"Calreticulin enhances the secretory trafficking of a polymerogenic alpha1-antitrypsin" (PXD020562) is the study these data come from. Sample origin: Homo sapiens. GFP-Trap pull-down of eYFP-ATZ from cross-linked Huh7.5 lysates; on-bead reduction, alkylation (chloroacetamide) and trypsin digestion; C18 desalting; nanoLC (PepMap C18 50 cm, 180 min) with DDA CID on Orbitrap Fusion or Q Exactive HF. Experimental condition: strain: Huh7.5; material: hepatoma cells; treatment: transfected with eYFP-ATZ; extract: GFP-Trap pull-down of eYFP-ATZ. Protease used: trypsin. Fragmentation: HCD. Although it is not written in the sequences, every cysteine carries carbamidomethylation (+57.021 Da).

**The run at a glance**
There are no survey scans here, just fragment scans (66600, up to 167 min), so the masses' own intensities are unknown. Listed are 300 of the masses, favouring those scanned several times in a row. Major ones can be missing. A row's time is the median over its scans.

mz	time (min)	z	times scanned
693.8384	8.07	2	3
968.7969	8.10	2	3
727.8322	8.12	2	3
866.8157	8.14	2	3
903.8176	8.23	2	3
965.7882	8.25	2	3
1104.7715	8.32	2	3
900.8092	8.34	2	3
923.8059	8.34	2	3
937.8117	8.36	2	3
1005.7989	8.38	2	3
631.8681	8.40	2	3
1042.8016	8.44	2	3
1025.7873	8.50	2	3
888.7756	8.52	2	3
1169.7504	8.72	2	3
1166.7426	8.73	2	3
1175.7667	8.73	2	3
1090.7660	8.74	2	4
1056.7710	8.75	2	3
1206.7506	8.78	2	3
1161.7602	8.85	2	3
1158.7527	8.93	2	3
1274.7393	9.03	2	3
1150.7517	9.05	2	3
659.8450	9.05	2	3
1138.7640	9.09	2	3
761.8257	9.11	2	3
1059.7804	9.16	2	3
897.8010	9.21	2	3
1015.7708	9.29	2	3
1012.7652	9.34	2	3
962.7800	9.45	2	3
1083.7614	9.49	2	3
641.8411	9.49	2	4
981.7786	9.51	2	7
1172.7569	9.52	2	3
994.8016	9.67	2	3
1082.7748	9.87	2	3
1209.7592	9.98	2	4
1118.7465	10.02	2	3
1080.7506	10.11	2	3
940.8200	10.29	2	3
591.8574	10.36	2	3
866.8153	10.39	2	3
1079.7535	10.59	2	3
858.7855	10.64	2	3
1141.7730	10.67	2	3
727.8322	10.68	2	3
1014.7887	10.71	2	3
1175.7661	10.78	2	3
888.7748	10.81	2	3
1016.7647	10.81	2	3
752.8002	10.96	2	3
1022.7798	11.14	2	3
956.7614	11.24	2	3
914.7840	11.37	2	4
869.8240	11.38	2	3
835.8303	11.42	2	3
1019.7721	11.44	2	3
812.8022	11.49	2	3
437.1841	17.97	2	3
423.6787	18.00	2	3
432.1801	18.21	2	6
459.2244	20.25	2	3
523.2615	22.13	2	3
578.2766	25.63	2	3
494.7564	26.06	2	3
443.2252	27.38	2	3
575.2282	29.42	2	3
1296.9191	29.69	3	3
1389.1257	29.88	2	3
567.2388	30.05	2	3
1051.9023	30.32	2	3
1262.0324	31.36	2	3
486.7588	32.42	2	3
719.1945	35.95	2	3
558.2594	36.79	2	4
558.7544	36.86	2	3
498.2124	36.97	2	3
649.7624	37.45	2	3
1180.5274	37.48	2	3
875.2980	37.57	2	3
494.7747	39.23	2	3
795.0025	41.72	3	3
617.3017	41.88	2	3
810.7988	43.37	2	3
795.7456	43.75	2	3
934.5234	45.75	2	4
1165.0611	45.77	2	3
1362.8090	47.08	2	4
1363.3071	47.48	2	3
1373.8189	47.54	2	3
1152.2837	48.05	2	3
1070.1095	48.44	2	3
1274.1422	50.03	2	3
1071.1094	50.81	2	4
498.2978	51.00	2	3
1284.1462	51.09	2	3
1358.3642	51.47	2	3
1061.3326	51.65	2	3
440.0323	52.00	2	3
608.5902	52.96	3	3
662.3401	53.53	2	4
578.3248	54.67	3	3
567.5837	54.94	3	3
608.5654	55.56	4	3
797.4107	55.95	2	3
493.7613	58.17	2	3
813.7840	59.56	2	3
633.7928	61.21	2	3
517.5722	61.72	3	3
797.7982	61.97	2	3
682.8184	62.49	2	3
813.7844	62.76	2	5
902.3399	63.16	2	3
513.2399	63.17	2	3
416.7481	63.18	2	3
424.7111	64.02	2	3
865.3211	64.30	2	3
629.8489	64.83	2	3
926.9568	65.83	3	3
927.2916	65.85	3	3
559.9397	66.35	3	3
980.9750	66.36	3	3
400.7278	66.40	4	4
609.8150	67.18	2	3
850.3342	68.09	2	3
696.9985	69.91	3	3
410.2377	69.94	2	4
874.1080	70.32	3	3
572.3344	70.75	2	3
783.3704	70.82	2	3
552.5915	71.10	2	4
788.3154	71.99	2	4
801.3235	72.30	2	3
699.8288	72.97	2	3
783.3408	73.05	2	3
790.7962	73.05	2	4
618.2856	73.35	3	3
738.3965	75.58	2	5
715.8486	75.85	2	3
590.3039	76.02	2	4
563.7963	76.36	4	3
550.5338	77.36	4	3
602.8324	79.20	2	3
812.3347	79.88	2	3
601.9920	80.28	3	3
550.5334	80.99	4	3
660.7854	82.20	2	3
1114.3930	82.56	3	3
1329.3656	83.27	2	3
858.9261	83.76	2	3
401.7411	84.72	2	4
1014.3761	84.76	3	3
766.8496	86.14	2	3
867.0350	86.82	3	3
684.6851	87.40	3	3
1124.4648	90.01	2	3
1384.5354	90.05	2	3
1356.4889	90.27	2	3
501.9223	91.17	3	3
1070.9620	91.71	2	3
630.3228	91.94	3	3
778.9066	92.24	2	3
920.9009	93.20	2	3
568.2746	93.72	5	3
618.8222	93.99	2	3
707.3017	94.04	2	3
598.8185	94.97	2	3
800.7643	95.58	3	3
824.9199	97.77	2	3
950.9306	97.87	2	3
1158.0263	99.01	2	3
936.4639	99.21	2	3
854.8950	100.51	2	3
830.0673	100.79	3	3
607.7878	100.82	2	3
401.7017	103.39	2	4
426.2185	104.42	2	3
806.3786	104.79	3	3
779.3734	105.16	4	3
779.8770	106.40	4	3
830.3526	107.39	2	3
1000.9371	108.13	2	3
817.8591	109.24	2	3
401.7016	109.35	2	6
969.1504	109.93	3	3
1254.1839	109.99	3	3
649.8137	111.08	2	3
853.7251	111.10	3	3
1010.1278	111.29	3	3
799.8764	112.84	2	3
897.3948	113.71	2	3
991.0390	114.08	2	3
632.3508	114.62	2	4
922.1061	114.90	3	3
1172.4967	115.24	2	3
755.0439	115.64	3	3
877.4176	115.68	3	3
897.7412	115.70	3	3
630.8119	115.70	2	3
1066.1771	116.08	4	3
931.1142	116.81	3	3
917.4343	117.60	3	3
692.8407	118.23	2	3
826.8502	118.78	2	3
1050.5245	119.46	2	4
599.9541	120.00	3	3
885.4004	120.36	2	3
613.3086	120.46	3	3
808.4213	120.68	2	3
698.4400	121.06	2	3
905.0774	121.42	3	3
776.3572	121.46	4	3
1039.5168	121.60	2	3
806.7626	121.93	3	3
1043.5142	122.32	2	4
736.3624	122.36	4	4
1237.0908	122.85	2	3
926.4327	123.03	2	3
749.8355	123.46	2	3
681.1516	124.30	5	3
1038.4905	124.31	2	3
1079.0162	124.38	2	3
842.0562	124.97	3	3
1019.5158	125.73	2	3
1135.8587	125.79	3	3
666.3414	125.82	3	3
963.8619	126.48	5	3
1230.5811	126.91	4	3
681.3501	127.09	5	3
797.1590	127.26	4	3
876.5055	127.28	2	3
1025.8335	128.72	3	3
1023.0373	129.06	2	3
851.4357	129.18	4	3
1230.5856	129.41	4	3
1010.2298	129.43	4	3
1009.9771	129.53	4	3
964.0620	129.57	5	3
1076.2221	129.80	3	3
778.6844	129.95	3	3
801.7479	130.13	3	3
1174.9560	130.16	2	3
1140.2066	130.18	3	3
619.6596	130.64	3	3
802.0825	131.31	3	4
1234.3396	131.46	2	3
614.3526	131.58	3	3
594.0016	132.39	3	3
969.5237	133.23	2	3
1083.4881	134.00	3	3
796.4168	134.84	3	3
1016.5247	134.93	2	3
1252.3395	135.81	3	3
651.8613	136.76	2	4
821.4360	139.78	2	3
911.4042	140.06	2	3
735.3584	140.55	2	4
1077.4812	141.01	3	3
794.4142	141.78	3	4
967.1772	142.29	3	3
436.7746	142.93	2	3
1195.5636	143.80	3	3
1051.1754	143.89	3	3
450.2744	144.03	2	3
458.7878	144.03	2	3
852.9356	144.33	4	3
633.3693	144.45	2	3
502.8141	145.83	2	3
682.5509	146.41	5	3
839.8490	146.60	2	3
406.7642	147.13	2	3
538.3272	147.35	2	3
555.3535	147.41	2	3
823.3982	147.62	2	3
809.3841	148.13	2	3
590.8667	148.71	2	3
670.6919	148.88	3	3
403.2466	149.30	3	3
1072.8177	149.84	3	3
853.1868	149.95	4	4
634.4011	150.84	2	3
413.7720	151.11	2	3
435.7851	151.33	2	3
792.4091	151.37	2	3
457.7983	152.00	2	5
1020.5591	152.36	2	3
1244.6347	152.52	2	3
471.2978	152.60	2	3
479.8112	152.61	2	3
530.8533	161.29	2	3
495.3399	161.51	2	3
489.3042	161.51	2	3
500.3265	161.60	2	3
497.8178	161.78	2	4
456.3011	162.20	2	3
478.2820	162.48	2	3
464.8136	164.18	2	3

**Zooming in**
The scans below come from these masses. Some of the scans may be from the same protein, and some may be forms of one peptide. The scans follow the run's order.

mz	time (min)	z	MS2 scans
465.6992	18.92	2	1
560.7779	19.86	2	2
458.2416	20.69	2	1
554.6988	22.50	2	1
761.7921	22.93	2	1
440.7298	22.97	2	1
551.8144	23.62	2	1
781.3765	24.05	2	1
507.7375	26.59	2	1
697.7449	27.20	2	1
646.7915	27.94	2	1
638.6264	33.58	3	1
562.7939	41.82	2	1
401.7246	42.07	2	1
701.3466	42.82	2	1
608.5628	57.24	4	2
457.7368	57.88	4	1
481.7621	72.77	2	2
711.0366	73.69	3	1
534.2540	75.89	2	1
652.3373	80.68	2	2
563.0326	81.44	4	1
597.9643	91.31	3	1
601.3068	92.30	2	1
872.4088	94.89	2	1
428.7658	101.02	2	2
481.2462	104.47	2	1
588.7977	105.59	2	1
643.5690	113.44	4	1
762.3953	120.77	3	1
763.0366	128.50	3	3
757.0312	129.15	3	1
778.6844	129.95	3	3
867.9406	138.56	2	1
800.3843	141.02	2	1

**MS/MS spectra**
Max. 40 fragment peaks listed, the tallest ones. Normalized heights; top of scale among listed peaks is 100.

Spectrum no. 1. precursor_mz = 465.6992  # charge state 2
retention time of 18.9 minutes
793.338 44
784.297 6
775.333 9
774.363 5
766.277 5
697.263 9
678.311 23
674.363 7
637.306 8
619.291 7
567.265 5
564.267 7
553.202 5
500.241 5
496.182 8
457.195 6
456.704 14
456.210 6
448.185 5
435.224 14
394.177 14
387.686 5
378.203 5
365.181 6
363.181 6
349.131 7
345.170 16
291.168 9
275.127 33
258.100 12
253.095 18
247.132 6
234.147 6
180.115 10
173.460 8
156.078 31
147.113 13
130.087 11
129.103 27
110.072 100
Best hit: HDNEGSGSK [0.99]
Source protein: X-ray repair cross-complementing protein 6 (XRCC6, P12956)
Peak assignments: 110.072: immonium H | 129.103: y1-H2O | 130.087: y1-NH3 | 147.113: y1 | 234.147: y2 | 253.095: b2 | 291.168: y3 | 349.131: b7++ | 378.203: y4 | 435.224: y5 | 456.704: precursor-H2O++ | 457.195: precursor-NH3++ | 496.182: b4 | 553.202: b5 | 564.267: y6 | 678.311: y7 | 697.263: b7 | 766.277: b8-H2O | 775.333: y8-H2O | 784.297: b8 | 793.338: y8

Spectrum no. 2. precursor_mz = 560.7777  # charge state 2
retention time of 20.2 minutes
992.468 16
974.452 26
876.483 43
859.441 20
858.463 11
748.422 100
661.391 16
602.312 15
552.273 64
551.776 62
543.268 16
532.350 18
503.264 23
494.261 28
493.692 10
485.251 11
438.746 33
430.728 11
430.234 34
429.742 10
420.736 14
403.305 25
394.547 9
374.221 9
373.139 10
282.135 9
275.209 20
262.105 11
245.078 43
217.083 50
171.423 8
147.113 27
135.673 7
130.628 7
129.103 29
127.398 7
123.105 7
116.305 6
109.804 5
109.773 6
Best hit: DEQSEEKKK [0.99]
Source protein: Myosin-9 (MYH9, P35579)
Peak assignments: 129.103: y1-H2O | 147.113: y1 | 217.083: a2 | 245.078: b2 | 275.209: y2 | 373.139: b3 | 403.305: y3 | 429.742: y7-H2O++ | 430.234: y7-NH3++ | 438.746: y7++ | 494.261: y8-H2O++ | 503.264: y8++ | 532.350: y4 | 551.776: precursor-H2O++ | 552.273: precursor-NH3++ | 661.391: y5 | 748.422: y6 | 858.463: y7-H2O | 876.483: y7 | 974.452: b8

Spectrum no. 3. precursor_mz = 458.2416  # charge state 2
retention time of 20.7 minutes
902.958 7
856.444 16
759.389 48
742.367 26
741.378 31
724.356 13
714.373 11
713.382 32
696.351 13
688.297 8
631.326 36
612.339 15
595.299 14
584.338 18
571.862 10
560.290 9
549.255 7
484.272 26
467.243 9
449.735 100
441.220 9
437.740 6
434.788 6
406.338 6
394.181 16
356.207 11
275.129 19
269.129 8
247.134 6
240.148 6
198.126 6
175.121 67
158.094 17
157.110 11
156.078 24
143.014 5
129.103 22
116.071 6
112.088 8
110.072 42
Best hit: RQAQQER [0.99]
Source protein: Myosin-9 (MYH9, P35579)
Peak assignments: 112.088: immonium R-NH3 | 157.110: y1-H2O | 158.094: y1-NH3 | 175.121: y1 | 356.207: b3 | 449.735: precursor-NH3++ | 467.243: b4-NH3 | 484.272: b4 | 560.290: y4 | 595.299: b5-NH3 | 631.326: y5 | 713.382: a6 | 724.356: b6-NH3 | 741.378: b6 | 742.367: y6-NH3 | 759.389: y6

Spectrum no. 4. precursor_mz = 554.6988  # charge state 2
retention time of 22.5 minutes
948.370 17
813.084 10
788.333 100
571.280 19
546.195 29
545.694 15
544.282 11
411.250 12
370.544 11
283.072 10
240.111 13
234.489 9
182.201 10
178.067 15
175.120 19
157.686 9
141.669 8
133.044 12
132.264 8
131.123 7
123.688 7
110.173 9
Best hit: CCGCCHVR [0.99]
Source protein: Lysosomal-associated transmembrane protein 4A (LAPTM4A, Q15012)
Peak assignments: 133.044: a1 | 175.120: y1 | 411.250: y3 | 545.694: precursor-H2O++ | 571.280: y4 | 788.333: y6 | 948.370: y7

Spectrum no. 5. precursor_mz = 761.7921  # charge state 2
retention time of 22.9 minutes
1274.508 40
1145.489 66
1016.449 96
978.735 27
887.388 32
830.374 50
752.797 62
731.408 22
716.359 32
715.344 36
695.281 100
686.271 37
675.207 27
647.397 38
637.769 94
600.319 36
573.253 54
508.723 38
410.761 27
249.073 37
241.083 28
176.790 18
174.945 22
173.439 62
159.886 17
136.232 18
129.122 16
Best hit: KRDAEDDGEEEDD [0.99]
Source protein: Acidic leucine-rich nuclear phosphoprotein 32 family member E (ANP32E, Q9BTT0)
Peak assignments: 249.073: y2 | 508.723: b9++ | 573.253: b10++ | 600.319: b5 | 637.769: b11++ | 675.207: y6-H2O | 686.271: b12-H2O++ | 695.281: b12++ | 715.344: b6 | 752.797: precursor-H2O++ | 830.374: b7 | 887.388: b8 | 1016.449: b9 | 1145.489: b10 | 1274.508: b11

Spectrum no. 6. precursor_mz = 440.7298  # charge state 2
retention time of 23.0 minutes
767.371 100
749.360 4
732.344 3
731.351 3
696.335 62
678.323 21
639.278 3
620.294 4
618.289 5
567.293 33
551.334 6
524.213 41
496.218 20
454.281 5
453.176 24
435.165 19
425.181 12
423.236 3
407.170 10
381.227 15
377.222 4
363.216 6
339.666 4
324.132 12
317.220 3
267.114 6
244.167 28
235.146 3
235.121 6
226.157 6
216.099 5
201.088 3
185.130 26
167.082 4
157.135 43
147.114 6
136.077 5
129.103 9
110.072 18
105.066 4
Best hit: IAEGEHPK [0.99]
Source protein: Dolichyl-diphosphooligosaccharide--protein glycosyltransferase subunit STT3B (STT3B, Q8TCJ2)
Peak assignments: 110.072: immonium H | 129.103: y1-H2O | 147.114: y1 | 157.135: a2 | 185.130: b2 | 201.088: internal AE | 226.157: y2-H2O | 235.121: internal HP | 244.167: y2 | 324.132: internal GEH | 339.666: y6-H2O++ | 363.216: y3-H2O | 381.227: y3 | 453.176: internal EGEH | 567.293: y5 | 678.323: y6-H2O | 696.335: y6 | 749.360: y7-H2O | 767.371: y7

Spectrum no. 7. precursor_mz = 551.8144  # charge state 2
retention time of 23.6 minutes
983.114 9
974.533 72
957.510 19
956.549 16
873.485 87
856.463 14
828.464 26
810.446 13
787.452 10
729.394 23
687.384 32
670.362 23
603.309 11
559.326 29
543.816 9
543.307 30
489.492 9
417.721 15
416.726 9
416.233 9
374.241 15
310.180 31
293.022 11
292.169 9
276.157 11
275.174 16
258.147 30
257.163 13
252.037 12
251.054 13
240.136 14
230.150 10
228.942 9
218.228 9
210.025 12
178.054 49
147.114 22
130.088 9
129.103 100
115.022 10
Best hit: KTSVQGQVQK [0.99]
Source protein: BMP-2-inducible protein kinase (BMP2K, Q9NSY1)
Peak assignments: 129.103: y1-H2O | 130.088: y1-NH3 | 147.114: y1 | 230.150: b2 | 257.163: y2-H2O | 258.147: y2-NH3 | 275.174: y2 | 292.169: b6-H2O++ | 374.241: y3 | 543.307: precursor-NH3++ | 559.326: y5 | 670.362: y6-NH3 | 687.384: y6 | 729.394: b7 | 810.446: b8-H2O | 828.464: b8 | 856.463: y8-NH3 | 873.485: y8 | 957.510: y9-NH3 | 974.533: y9

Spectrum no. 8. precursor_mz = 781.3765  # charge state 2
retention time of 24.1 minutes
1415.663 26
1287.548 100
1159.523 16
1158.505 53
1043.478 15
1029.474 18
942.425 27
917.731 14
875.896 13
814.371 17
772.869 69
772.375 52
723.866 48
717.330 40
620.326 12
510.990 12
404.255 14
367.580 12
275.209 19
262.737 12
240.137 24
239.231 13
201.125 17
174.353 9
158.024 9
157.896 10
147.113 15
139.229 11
Best hit: DLQGRDEQSEEKK [0.99]
Source protein: Myosin-9 (MYH9, P35579)
Peak assignments: 147.113: y1 | 201.125: a2 | 275.209: y2 | 404.255: y3 | 620.326: y5 | 723.866: y12++ | 772.375: precursor-H2O++ | 772.869: precursor-NH3++ | 814.371: b7 | 942.425: b8 | 1029.474: b9 | 1158.505: b10 | 1287.548: b11 | 1415.663: b12

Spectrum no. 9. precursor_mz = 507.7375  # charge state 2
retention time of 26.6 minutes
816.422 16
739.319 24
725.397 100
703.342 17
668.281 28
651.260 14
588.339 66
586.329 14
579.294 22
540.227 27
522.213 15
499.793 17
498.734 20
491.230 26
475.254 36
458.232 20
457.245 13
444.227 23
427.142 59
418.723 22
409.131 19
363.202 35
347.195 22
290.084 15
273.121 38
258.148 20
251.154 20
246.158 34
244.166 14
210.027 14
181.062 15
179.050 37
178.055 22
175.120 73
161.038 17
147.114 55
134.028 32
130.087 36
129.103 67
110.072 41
Best hit: CQ[Deamidated]HLQAEK [0.99]
Source protein: Myosin-9 (MYH9, P35579)
Peak assignments: 110.072: immonium H | 129.103: y1-H2O | 130.087: y1-NH3 | 147.114: y1 | 251.154: internal HL | 258.148: y2-H2O | 290.084: b2 | 347.195: y3 | 363.202: y6++ | 409.131: b3-H2O | 418.723: y7-H2O++ | 427.142: b3 | 457.245: y4-H2O | 458.232: y4-NH3 | 475.254: y4 | 498.734: precursor-H2O++ | 522.213: b4-H2O | 540.227: b4 | 588.339: y5 | 651.260: b5-NH3 | 668.281: b5 | 725.397: y6 | 739.319: b6

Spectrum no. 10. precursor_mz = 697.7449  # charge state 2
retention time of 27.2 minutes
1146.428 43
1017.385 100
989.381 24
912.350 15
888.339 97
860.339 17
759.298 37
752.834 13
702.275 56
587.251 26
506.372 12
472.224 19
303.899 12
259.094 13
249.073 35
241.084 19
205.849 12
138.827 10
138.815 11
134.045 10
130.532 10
Relative to scan 5, the neutral mass is about 128.09 Da lighter. Shared peaks include scan 5's y2. Moved by the same mass: scan 5's b5 to 472.224 (b4 here), b6 to 587.251 (b5 here), b7 to 702.275 (b6 here), b8 to 759.298 (b7 here), b9 to 888.339 (b8 here).
Best hit: RDAEDDGEEEDD [0.99]
Source protein: Acidic leucine-rich nuclear phosphoprotein 32 family member E (ANP32E, Q9BTT0)
Peak assignments: 134.045: y1 | 241.084: internal EE-H2O | 249.073: y2 | 259.094: internal EE | 472.224: b4 | 587.251: b5 | 702.275: b6 | 759.298: b7 | 888.339: b8 | 1017.385: b9 | 1146.428: b10

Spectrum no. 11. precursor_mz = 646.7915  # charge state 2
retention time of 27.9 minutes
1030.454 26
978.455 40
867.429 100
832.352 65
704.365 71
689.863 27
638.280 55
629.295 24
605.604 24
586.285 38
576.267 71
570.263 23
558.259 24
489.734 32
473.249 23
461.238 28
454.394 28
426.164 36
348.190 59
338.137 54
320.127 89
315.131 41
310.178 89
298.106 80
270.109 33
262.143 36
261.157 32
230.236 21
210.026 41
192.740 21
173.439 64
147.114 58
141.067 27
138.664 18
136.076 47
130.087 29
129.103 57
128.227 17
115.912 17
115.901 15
Best hit: NAEQ[Ammonia-loss]YKDQADK [0.70]
Source protein: Myosin-9 (MYH9, P35579), if the peptide is right
Peak assignments: 129.103: y1-H2O | 130.087: y1-NH3 | 136.076: immonium Y | 147.114: y1 | 262.143: y2 | 298.106: b3-NH3 | 315.131: b3 | 426.164: b4 | 461.238: y4 | 489.734: y8++ | 558.259: y5-H2O | 576.267: y5 | 638.280: precursor-NH3++ | 704.365: y6 | 832.352: b7 | 867.429: y7 | 978.455: y8

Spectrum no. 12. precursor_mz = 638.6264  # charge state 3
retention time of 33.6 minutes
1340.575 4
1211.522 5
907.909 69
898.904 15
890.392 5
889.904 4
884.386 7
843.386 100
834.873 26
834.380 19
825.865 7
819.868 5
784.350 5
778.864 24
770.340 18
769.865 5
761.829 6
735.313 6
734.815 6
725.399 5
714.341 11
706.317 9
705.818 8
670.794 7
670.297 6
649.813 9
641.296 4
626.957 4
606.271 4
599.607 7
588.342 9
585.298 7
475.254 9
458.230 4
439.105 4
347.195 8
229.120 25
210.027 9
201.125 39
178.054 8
Against scan 9, this peptide measures about 899.40 Da heavier. Shared peaks include scan 9's y3, y4, y5 and y6.
Best hit: VEEEEERCQHLQAEK [0.99]
Source protein: Myosin-9 (MYH9, P35579)
Peak assignments: 201.125: a2 | 229.120: b2 | 347.195: y3 | 458.230: y4-NH3 | 475.254: y4 | 585.298: y9++ | 588.342: y5 | 714.341: y11++ | 725.399: y6 | 769.865: y12-H2O++ | 778.864: y12++ | 784.350: b12++ | 819.868: b13++ | 834.380: y13-H2O++ | 834.873: y13-NH3++ | 843.386: y13++ | 884.386: b14++ | 898.904: y14-H2O++ | 907.909: y14++

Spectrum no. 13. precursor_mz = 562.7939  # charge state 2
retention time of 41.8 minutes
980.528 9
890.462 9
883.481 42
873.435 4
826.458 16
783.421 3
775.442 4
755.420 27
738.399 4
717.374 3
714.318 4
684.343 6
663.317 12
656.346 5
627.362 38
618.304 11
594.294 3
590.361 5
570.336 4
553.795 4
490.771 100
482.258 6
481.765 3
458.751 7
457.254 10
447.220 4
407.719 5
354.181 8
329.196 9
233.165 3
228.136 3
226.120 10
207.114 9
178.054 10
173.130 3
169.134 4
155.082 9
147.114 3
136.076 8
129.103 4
Best hit: GSPGAQGLQGPR [0.99]
Source protein: Collagen alpha-1(II) chain (COL2A1, P02458)
Peak assignments: 155.082: internal PG | 226.120: internal PGA | 329.196: y3 | 354.181: internal PGAQ | 457.254: y4 | 482.258: y10-NH3++ | 490.771: y10++ | 553.795: precursor-H2O++ | 570.336: y5 | 627.362: y6 | 738.399: y7-NH3 | 755.420: y7 | 826.458: y8 | 883.481: y9 | 980.528: y10

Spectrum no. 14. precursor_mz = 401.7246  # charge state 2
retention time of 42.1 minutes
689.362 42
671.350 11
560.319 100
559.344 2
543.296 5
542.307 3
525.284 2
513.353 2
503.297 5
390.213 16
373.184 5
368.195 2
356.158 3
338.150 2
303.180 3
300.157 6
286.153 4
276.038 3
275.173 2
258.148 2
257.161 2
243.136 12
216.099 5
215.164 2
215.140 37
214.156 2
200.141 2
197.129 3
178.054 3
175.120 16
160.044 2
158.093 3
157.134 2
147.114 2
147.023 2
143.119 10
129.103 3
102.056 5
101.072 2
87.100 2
Best hit: LEGLSQR [0.99]
Source protein: Myosin-9 (MYH9, P35579)
Peak assignments: 101.072: immonium Q | 102.056: immonium E | 158.093: y1-NH3 | 175.120: y1 | 215.140: a2 | 216.099: internal SQ | 243.136: b2 | 258.148: internal GLS | 286.153: y2-NH3 | 300.157: b3 | 303.180: y2 | 373.184: y3-NH3 | 390.213: y3 | 503.297: y4 | 542.307: y5-H2O | 543.296: y5-NH3 | 560.319: y5 | 671.350: y6-H2O | 689.362: y6

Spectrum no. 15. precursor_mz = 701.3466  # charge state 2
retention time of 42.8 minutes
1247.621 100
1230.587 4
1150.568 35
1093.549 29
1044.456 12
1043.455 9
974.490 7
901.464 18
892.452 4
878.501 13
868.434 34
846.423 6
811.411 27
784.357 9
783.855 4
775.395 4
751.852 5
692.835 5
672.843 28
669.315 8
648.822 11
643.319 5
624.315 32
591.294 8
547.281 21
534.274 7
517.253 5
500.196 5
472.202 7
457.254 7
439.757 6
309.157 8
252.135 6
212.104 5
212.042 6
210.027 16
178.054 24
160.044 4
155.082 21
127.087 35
Best hit: GPPGPQGPAGEQGPR [0.99]
Source protein: Collagen alpha-1(II) chain (COL2A1, P02458)
Peak assignments: 127.087: a2 | 155.082: b2 | 252.135: b3 | 309.157: b4 | 457.254: y4 | 534.274: b6 | 547.281: y11++ | 591.294: b7 | 624.315: y13++ | 643.319: y6 | 672.843: y14++ | 692.835: precursor-NH3++ | 811.411: y8 | 868.434: y9 | 1093.549: y11 | 1150.568: y12 | 1230.587: y13-NH3 | 1247.621: y13

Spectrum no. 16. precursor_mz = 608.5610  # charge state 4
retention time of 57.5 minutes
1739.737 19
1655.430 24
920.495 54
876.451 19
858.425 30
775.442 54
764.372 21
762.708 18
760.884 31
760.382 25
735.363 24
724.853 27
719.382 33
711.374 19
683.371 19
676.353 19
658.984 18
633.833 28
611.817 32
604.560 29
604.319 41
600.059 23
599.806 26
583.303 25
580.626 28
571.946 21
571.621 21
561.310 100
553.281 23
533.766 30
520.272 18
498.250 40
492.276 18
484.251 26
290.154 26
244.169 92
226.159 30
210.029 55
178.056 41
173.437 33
Best hit: KVNVQECHAVGPEAHTIPGYPK [0.90]
Source protein: BMP-2-inducible protein kinase (BMP2K, Q9NSY1)
Peak assignments: 226.159: y2-H2O | 244.169: y2 | 492.276: y9++ | 498.250: b8++ | 533.766: b9++ | 561.310: y5 | 583.303: b10++ | 604.319: precursor-NH3++++ | 611.817: b11++ | 633.833: y12++ | 683.371: y13++ | 724.853: b13++ | 735.363: y20+++ | 760.382: b14++ | 760.884: b14++ M+1 | 775.442: y7 | 858.425: b7

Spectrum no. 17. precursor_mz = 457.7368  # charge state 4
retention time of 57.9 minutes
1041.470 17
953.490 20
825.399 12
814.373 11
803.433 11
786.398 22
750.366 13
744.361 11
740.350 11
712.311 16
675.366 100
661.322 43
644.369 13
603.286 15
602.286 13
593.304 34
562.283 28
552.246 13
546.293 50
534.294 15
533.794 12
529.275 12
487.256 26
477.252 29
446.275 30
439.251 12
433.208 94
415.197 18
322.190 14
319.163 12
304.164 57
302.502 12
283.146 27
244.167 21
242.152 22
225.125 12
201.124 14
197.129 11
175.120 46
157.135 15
Best hit: LKN[Deamidated]KHEAMITDLEER [0.85]
Source protein: Myosin-9 (MYH9, P35579)
Peak assignments: 175.120: y1 | 304.164: y2 | 415.197: y3-H2O | 433.208: y3 | 477.252: b8++ | 533.794: b9++ | 534.294: b9++ M+1 | 546.293: y4 | 661.322: y5 | 744.361: y6-H2O | 953.490: b8

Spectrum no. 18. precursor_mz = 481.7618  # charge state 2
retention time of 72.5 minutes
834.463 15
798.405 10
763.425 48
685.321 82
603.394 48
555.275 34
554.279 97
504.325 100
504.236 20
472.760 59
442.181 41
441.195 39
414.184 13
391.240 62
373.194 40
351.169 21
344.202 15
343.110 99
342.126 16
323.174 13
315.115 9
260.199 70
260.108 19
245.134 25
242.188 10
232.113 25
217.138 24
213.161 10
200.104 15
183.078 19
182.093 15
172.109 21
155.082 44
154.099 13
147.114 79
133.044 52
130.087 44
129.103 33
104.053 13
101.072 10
Best hit: QACVLMIK [0.99]
Source protein: Myosin-9 (MYH9, P35579)
Peak assignments: 101.072: a1 | 104.053: immonium M | 129.103: y1-H2O | 130.087: y1-NH3 | 133.044: immonium C(cam) | 147.114: y1 | 172.109: a2 | 182.093: b2-H2O | 183.078: b2-NH3 | 200.104: b2 | 213.161: internal VL | 217.138: internal LM-CO | 232.113: internal CV-CO | 242.188: y2-H2O | 245.134: internal LM | 260.108: internal CV | 260.199: y2 | 342.126: b3-H2O | 343.110: b3-NH3 | 344.202: internal VLM | 373.194: internal CVL | 391.240: y3 | 441.195: b4-H2O | 442.181: b4-NH3 | 472.760: precursor-H2O++ | 504.236: internal CVLM | 504.325: y4 | 554.279: b5-H2O | 603.394: y5 | 685.321: b6-H2O | 763.425: y6 | 798.405: b7-H2O | 834.463: y7

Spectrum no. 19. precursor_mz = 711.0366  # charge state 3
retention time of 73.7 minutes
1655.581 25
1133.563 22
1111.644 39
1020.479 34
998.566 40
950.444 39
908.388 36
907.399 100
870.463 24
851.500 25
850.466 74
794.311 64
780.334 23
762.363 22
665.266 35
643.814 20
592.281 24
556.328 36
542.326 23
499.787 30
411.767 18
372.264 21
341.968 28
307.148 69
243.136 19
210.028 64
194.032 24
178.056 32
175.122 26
Best hit: LKKLEEEQIILEDQN[Deamidated]CK [0.80]; else LKKLEEEQIILEDQ[Deamidated]NCK [0.10]
Source protein: Myosin-9 (MYH9, P35579)
Peak assignments under the best match: 243.136: internal LE | 307.148: y2 | 499.787: b8++ | 556.328: b9++ | 665.266: y5 | 794.311: y6 | 907.399: y7 | 998.566: b8 | 1020.479: y8 | 1111.644: b9 | 1133.563: y9

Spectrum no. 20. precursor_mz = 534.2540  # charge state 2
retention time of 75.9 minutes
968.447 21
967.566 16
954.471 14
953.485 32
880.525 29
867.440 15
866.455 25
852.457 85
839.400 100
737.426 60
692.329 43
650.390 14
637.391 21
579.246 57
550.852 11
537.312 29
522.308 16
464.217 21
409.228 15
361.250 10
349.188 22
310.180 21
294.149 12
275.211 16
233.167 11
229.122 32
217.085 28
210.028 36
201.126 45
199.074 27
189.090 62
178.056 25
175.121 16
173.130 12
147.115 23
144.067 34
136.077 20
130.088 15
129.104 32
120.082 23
Best hit: VEFEVSSDR [0.99]
Source protein: Cold shock domain-containing protein E1 (CSDE1, O75534)
Peak assignments: 120.082: immonium F | 175.121: y1 | 201.126: a2 | 229.122: b2 | 464.217: y4 | 692.329: y6 | 839.400: y7 | 968.447: y8

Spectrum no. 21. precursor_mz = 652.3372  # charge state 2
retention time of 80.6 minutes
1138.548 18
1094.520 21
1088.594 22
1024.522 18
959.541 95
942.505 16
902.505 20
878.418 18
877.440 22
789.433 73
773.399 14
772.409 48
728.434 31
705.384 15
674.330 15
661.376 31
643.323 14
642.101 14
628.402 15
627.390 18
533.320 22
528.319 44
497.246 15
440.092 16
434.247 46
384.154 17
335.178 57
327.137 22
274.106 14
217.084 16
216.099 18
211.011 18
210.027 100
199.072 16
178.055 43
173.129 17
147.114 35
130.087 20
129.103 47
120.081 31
Best hit: AGSEGLQQVVGMK [0.99]
Source protein: Immunity-related GTPase family Q protein (IRGQ, Q8WZA9)
Peak assignments: 129.103: y1-H2O | 130.087: y1-NH3 | 147.114: y1 | 199.072: internal SE-H2O | 216.099: b3 | 217.084: internal SE | 274.106: internal GSE | 335.178: y3 | 384.154: b5-H2O | 434.247: y4 | 533.320: y5 | 661.376: y6 | 772.409: y7-NH3 | 789.433: y7 | 942.505: y9-NH3 | 959.541: y9 | 1088.594: y10

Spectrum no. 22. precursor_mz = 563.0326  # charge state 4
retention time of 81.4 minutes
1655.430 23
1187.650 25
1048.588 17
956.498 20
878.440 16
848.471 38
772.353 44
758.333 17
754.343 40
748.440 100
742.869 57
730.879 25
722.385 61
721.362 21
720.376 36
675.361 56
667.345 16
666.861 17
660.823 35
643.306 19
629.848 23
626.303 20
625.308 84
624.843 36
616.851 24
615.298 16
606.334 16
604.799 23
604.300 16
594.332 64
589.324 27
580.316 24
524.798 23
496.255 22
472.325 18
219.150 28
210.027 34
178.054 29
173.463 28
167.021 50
Best hit: ELRDEEQTAESIKNQMTVK [0.99]
Source protein: DNA replication licensing factor MCM6 (MCM6, Q14566)
Peak assignments: 496.255: b4-H2O | 524.798: y9++ | 580.316: y10-H2O++ | 589.324: y10++ | 606.334: y5 | 624.843: y11++ | 643.306: b5 | 675.361: y12++ | 720.376: y6 | 730.879: y13-NH3++ | 754.343: b6-H2O | 772.353: b6 | 848.471: y7 | 1048.588: y9

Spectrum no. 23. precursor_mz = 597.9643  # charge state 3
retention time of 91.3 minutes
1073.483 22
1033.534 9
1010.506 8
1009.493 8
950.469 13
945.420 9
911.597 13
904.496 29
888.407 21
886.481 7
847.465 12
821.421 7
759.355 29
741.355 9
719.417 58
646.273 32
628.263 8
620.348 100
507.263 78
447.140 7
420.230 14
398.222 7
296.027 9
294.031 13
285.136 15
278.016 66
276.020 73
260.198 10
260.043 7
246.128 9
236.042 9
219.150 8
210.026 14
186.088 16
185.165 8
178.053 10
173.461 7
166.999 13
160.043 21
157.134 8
Best hit: AKDDSELEGQVISCLK [0.99]
Source protein: Golgi apparatus protein 1 (GLG1, Q92896)
Peak assignments: 186.088: internal GQ | 260.198: y2 | 420.230: y3 | 447.140: internal DDSE | 507.263: y4 | 620.348: y5 | 628.263: b6-H2O | 646.273: b6 | 719.417: y6 | 741.355: b7-H2O | 759.355: b7 | 847.465: y7 | 886.481: y8-H2O | 888.407: b8 | 904.496: y8 | 945.420: b9 | 1033.534: y9 | 1073.483: b10

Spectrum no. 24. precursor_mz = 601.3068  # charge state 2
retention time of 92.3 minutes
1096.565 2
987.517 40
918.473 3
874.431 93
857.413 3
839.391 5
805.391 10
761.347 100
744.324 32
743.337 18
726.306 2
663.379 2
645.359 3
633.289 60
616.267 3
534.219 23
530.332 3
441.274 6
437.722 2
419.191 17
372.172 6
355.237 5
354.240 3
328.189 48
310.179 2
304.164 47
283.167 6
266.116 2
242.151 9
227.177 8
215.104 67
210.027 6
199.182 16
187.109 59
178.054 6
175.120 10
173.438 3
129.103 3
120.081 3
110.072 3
Best hit: DVLLQVDDER [0.99]
Source protein: Myosin-9 (MYH9, P35579)
Peak assignments: 175.120: y1 | 187.109: a2 | 199.182: internal LL-CO | 215.104: b2 | 227.177: internal LL | 242.151: internal LQ | 304.164: y2 | 310.179: b3-H2O | 328.189: b3 | 355.237: internal LLQ | 372.172: y6-H2O++ | 419.191: y3 | 437.722: y7++ | 441.274: b4 | 534.219: y4 | 616.267: y5-NH3 | 633.289: y5 | 743.337: y6-H2O | 744.324: y6-NH3 | 761.347: y6 | 857.413: y7-NH3 | 874.431: y7 | 987.517: y8
Likely co-fragmented peptide: EGPLCDELIR [z=2] - 530.332: y4 | 645.359: y5 | 805.391: y6 | 918.473: y7

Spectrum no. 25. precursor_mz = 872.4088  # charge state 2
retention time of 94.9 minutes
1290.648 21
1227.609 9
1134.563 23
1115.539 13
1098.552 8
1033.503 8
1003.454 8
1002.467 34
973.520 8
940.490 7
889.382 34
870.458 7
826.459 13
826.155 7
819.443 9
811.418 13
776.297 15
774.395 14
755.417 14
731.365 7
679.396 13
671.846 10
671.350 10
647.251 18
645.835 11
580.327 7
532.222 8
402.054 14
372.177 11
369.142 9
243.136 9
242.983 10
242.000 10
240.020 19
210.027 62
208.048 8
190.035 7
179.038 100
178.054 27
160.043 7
Best hit: LEEEQIILEDQN[Ammonia-loss]CK [0.50]; else LEEEQIILEDQ[Ammonia-loss]NCK [0.25]
Source protein: Myosin-9 (MYH9, P35579), if the peptide is right
Peak assignments under the best match: 243.136: b2 | 372.177: b3 | 532.222: y4 | 647.251: y5 | 776.297: y6 | 889.382: y7 | 1002.467: y8 | 1115.539: y9

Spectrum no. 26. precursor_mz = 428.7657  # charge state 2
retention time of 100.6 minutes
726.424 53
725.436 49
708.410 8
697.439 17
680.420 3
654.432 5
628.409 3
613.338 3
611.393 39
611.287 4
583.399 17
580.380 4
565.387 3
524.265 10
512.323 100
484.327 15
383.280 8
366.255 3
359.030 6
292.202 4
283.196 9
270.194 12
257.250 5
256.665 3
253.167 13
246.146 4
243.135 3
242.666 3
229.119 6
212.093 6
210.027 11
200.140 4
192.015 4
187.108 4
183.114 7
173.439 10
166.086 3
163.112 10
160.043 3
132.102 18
Best hit: LRLEVNL [0.98]
Source protein: Myosin-9 (MYH9, P35579)
Peak assignments: 132.102: y1 | 229.119: y2-NH3 | 243.135: internal LE | 246.146: y2 | 253.167: b2-NH3 | 256.665: b4++ | 270.194: b2 | 366.255: b3-NH3 | 383.280: b3 | 484.327: a4 | 512.323: b4 | 583.399: a5 | 611.393: b5 | 697.439: a6 | 708.410: b6-NH3 | 725.436: b6 | 726.424: y6-NH3

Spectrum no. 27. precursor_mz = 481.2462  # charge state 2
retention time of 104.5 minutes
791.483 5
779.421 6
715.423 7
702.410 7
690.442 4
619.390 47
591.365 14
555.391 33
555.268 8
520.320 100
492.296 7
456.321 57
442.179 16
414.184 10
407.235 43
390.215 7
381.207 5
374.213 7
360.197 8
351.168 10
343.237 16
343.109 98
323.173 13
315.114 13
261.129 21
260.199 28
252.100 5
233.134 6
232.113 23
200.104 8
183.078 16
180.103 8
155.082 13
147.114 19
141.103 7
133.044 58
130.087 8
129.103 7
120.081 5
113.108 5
Best hit: [Gln->pyro-Glu]-QACVLM[Oxidation]IK [0.99]
Source protein: Myosin-9 (MYH9, P35579)
Peak assignments: 129.103: y1-H2O | 130.087: y1-NH3 | 133.044: immonium C(cam) | 147.114: y1 | 155.082: a2 | 183.078: b2 | 233.134: internal LM[Oxidation]-CO | 260.199: y2 | 261.129: internal LM[Oxidation] | 315.114: a3 | 343.109: b3 | 343.237: y3-CH4SO | 360.197: internal VLM[Oxidation] | 374.213: internal LM[Oxidation]I | 390.215: y6++ | 407.235: y3 | 414.184: a4 | 442.179: b4 | 456.321: y4-CH4SO | 520.320: y4 | 555.268: b5 | 555.391: y5-CH4SO | 619.390: y5 | 715.423: y6-CH4SO | 779.421: y6

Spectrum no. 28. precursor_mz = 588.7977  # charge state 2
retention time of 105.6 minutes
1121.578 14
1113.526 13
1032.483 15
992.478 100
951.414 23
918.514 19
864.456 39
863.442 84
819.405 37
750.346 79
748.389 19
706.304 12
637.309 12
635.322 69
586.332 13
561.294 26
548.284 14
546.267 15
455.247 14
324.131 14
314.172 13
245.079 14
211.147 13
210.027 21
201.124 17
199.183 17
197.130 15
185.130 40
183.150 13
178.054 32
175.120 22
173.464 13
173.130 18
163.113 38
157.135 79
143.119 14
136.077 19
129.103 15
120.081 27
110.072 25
Best hit: ALELDSN[Ammonia-loss]LYR [0.70]
Source protein: Myosin-9 (MYH9, P35579), if the peptide is right
Peak assignments: 136.077: immonium Y | 157.135: a2 | 175.120: y1 | 185.130: b2 | 314.172: b3 | 548.284: y4 | 635.322: y5 | 750.346: y6 | 863.442: y7 | 992.478: y8

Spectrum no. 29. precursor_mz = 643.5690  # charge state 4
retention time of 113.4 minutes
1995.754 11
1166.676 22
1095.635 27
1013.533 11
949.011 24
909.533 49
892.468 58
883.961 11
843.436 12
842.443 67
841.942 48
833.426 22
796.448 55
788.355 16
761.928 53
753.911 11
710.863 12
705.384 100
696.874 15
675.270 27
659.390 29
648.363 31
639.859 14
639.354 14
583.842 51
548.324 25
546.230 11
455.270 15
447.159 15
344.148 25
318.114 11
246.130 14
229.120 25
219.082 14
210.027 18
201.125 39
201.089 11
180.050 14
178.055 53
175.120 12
Best hit: VEDMAELTCLNEASVLHNLKER [0.99]
Source protein: Myosin-9 (MYH9, P35579)
Peak assignments: 175.120: y1 | 201.089: internal AE | 201.125: a2 | 229.120: b2 | 318.114: internal DMA | 344.148: b3 | 447.159: internal EDMA | 455.270: y7++ | 546.230: b5 | 548.324: y9++ | 583.842: y10++ | 639.354: y11-H2O++ | 639.859: y11-H2O++ M+1 | 648.363: y11++ | 659.390: y5 | 675.270: b6 | 696.874: y12-NH3++ | 705.384: y12++ | 761.928: y13++ | 788.355: b7 | 796.448: y6 | 833.426: y14-NH3++ | 841.942: y14++ | 842.443: y14++ M+1 | 883.961: y15-NH3++ | 892.468: y15++ | 909.533: y7 | 949.011: y16++ | 1013.533: y17++ | 1095.635: y9 | 1166.676: y10

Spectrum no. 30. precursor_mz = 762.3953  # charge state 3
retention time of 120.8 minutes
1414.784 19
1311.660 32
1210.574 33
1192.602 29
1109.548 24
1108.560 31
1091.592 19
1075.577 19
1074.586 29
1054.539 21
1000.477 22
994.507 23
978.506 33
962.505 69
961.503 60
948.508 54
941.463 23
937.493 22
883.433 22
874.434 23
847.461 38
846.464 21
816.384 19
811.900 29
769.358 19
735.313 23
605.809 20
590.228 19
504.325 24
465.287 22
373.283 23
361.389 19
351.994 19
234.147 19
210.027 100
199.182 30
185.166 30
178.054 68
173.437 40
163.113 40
Best hit: no confident match

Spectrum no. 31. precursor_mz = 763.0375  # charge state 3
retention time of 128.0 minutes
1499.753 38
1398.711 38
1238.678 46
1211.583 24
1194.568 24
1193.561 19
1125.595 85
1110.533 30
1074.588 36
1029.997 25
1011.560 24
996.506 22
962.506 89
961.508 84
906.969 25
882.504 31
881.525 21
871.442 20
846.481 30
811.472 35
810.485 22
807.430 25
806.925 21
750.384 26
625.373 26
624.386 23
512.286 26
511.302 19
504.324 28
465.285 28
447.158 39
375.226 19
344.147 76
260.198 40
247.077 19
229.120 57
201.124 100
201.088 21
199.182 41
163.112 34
Relative to scan 29, the neutral mass is about 284.16 Da lighter. The peaks in common include scan 29's b2 and b3. Moved by the same mass: that scan's y5 to 375.226 (y3 here), y6 to 512.286 (y4 here), y7 to 625.373 (y5 here), y9 to 811.472 (y7 here), y10 to 882.504 (y8 here).
Best hit: VEDMAELTCLNEASVLHN[Deamidated]LK [0.98]
Source protein: Myosin-9 (MYH9, P35579) (or a close relative)
Peak assignments: 201.088: internal AE | 201.124: a2 | 229.120: b2 | 247.077: internal DM | 260.198: y2 | 344.147: b3 | 375.226: y3 | 447.158: internal EDMA | 512.286: y4 | 625.373: y5 | 750.384: y13++ | 806.925: y14++ | 807.430: y14++ M+1 | 811.472: y7 | 871.442: y15++ | 882.504: y8 | 906.969: y16++ | 1011.560: y9 | 1029.997: y18++ | 1125.595: y10 | 1238.678: y11 | 1398.711: y12 | 1499.753: y13

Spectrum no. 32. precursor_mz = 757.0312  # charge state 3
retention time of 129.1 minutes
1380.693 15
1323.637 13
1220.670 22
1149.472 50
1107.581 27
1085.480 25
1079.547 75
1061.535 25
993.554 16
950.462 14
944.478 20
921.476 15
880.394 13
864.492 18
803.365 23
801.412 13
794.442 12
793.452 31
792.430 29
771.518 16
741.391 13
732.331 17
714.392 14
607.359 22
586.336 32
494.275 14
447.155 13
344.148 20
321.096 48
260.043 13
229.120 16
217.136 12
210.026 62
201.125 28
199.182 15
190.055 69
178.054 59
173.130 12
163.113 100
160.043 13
Compared with scan 31, the neutral mass is about 18.02 Da lighter. Recurring here: that scan's b2 and b3. Shifted by that mass: that scan's y4 to 494.275, y5 to 607.359, y7 to 793.452, y8 to 864.492, y9 to 993.554.
Best hit: VEDMAELTCLNEASVLHN[Ammonia-loss]LK [0.70]
Source protein: Myosin-9 (MYH9, P35579) (or a close relative), if the peptide is right
Peak assignments: 201.125: a2 | 229.120: b2 | 344.148: b3 | 447.155: internal EDMA | 494.275: y4 | 607.359: y5 | 793.452: y7 | 864.492: y8 | 993.554: y9 | 1107.581: y10 | 1220.670: y11 | 1380.693: y12

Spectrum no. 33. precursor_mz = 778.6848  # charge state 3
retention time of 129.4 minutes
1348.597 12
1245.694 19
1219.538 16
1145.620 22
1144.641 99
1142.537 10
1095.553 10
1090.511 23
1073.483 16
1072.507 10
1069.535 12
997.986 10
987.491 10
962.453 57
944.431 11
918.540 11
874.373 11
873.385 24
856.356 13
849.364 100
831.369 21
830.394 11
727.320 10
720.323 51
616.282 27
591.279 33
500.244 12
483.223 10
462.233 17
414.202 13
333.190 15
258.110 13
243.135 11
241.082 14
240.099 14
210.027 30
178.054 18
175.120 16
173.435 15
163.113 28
Best hit: MQQN[Deamidated]IQELEEQLEEEESAR [0.50]; else MQ[Deamidated]QNIQELEEQLEEEESAR [0.30]; else MQQ[Deamidated]NIQELEEQLEEEESAR [0.15]
Source protein: Myosin-9 (MYH9, P35579)
Peak assignments under the best match: 175.120: y1 | 240.099: internal QE-H2O | 243.135: internal EL | 258.110: internal QE | 333.190: y3 | 462.233: y4 | 591.279: y5 | 616.282: b5 | 720.323: y6 | 727.320: b6-NH3 | 849.364: y7 | 856.356: b7-NH3 | 873.385: b7 | 944.431: y8-H2O | 962.453: y8 | 1072.507: y9-H2O | 1073.483: y9-NH3 | 1090.511: y9 | 1348.597: y11

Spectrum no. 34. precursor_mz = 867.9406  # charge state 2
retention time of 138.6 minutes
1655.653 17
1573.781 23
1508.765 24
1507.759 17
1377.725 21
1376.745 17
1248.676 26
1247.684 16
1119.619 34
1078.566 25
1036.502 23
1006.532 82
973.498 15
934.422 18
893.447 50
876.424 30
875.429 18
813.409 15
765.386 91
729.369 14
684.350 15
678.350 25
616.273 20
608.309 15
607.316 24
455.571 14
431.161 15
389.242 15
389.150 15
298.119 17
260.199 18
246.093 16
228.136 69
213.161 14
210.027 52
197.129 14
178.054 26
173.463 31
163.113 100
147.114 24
Best hit: LNMEQLLQSASMELK [0.99]
Source protein: Glypican-3 (GPC3, P51654)
Peak assignments: 147.114: y1 | 228.136: b2 | 246.093: internal NM | 260.199: y2 | 389.150: internal MEQ | 389.242: y3 | 607.316: y5 | 678.350: y6 | 729.369: b6 | 765.386: y7 | 875.429: y8-H2O | 876.424: y8-NH3 | 893.447: y8 | 1006.532: y9 | 1119.619: y10 | 1247.684: y11 | 1507.759: y13 | 1508.765: y13 M+1

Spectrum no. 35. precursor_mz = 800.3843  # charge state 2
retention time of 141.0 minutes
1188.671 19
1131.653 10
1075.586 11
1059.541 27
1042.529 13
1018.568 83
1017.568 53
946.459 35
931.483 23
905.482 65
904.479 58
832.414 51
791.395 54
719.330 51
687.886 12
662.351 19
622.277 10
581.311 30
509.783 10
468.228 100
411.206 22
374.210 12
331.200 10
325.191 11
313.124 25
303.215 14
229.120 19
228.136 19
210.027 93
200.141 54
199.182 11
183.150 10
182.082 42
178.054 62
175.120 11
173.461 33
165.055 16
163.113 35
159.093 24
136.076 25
Best hit: NLPIYSEEIVEMY [0.99]
Source protein: Myosin-9 (MYH9, P35579)
Peak assignments: 136.076: immonium Y | 182.082: y1 | 200.141: a2 | 228.136: b2 | 313.124: y2 | 325.191: b3 | 374.210: internal PIY | 719.330: internal PIYSEE | 946.459: b8 | 1059.541: b9

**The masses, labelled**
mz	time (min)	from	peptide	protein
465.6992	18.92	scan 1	HDNEGSGSK	XRCC6
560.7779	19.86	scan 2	DEQSEEKKK	MYH9
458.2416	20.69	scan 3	RQAQQER	MYH9
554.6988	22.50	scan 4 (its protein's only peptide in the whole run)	CCGCCHVR	LAPTM4A (rests on one peptide)
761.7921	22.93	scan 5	KRDAEDDGEEEDD	ANP32E
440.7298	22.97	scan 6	IAEGEHPK	STT3B
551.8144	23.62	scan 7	KTSVQGQVQK	BMP2K
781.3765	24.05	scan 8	DLQGRDEQSEEKK	MYH9
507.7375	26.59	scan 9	CQ[Deamidated]HLQAEK	MYH9
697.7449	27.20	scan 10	RDAEDDGEEEDD	ANP32E
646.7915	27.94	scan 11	NAEQ[Ammonia-loss]YKDQADK (uncertain)	MYH9, if the peptide is right
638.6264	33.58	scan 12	VEEEEERCQHLQAEK	MYH9
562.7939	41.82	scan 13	GSPGAQGLQGPR	COL2A1
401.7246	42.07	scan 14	LEGLSQR	MYH9
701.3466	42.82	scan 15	GPPGPQGPAGEQGPR	COL2A1
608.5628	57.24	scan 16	KVNVQECHAVGPEAHTIPGYPK	BMP2K
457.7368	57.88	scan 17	LKN[Deamidated]KHEAMITDLEER	MYH9
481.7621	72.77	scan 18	QACVLMIK	MYH9
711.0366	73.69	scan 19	LKKLEEEQIILEDQN[Deamidated]CK (site uncertain)	MYH9
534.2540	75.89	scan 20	VEFEVSSDR	CSDE1
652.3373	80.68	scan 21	AGSEGLQQVVGMK	IRGQ
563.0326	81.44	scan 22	ELRDEEQTAESIKNQMTVK	MCM6
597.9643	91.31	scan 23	AKDDSELEGQVISCLK	GLG1
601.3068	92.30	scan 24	DVLLQVDDER	MYH9
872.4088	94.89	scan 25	LEEEQIILEDQN[Ammonia-loss]CK (only a guess)	MYH9, if the peptide is right
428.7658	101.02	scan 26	LRLEVNL	MYH9
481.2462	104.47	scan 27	[Gln->pyro-Glu]-QACVLM[Oxidation]IK	MYH9
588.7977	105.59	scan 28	ALELDSN[Ammonia-loss]LYR (uncertain)	MYH9, if the peptide is right
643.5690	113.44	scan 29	VEDMAELTCLNEASVLHNLKER	MYH9
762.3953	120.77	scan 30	unassigned	-
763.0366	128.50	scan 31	VEDMAELTCLNEASVLHN[Deamidated]LK	MYH9 (or a close relative)
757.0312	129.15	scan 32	VEDMAELTCLNEASVLHN[Ammonia-loss]LK (uncertain)	MYH9 (or a close relative), if the peptide is right
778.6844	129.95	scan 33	MQQN[Deamidated]IQELEEQLEEEESAR (site uncertain)	MYH9
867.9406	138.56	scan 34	LNMEQLLQSASMELK	GPC3
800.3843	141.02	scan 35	NLPIYSEEIVEMY	MYH9

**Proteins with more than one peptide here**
- Scans 2, 3, 8, 9, 12, 14, 17, 18, 19, 24, 26, 27, 29, 31, 33 and 35: 15 peptides of Myosin-9 (MYH9, P35579). These scans cover residues 83-104, 126-138, 738-745, 924-938, 941-959, 973-989, 1021-1035, 1394-1400, 1556-1562, 1572-1585, 1697-1703 and 1846-1855 of its 1960 residues. 1 of the peptides could also come from a close relative. Scans 11, 25, 28 and 32 may belong here too.
- Scans 5 and 10: 2 peptides of Acidic leucine-rich nuclear phosphoprotein 32 family member E (ANP32E, Q9BTT0). These scans cover residues 256-268 of its 268 residues.
- Scans 7 and 16: 2 peptides of BMP-2-inducible protein kinase (BMP2K, Q9NSY1). These scans cover residues 726-735 and 906-927 of its 1161 residues.
- Scans 13 and 15: 2 peptides of Collagen alpha-1(II) chain (COL2A1, P02458). These scans cover residues 120-134 and 708-719 of its 1487 residues.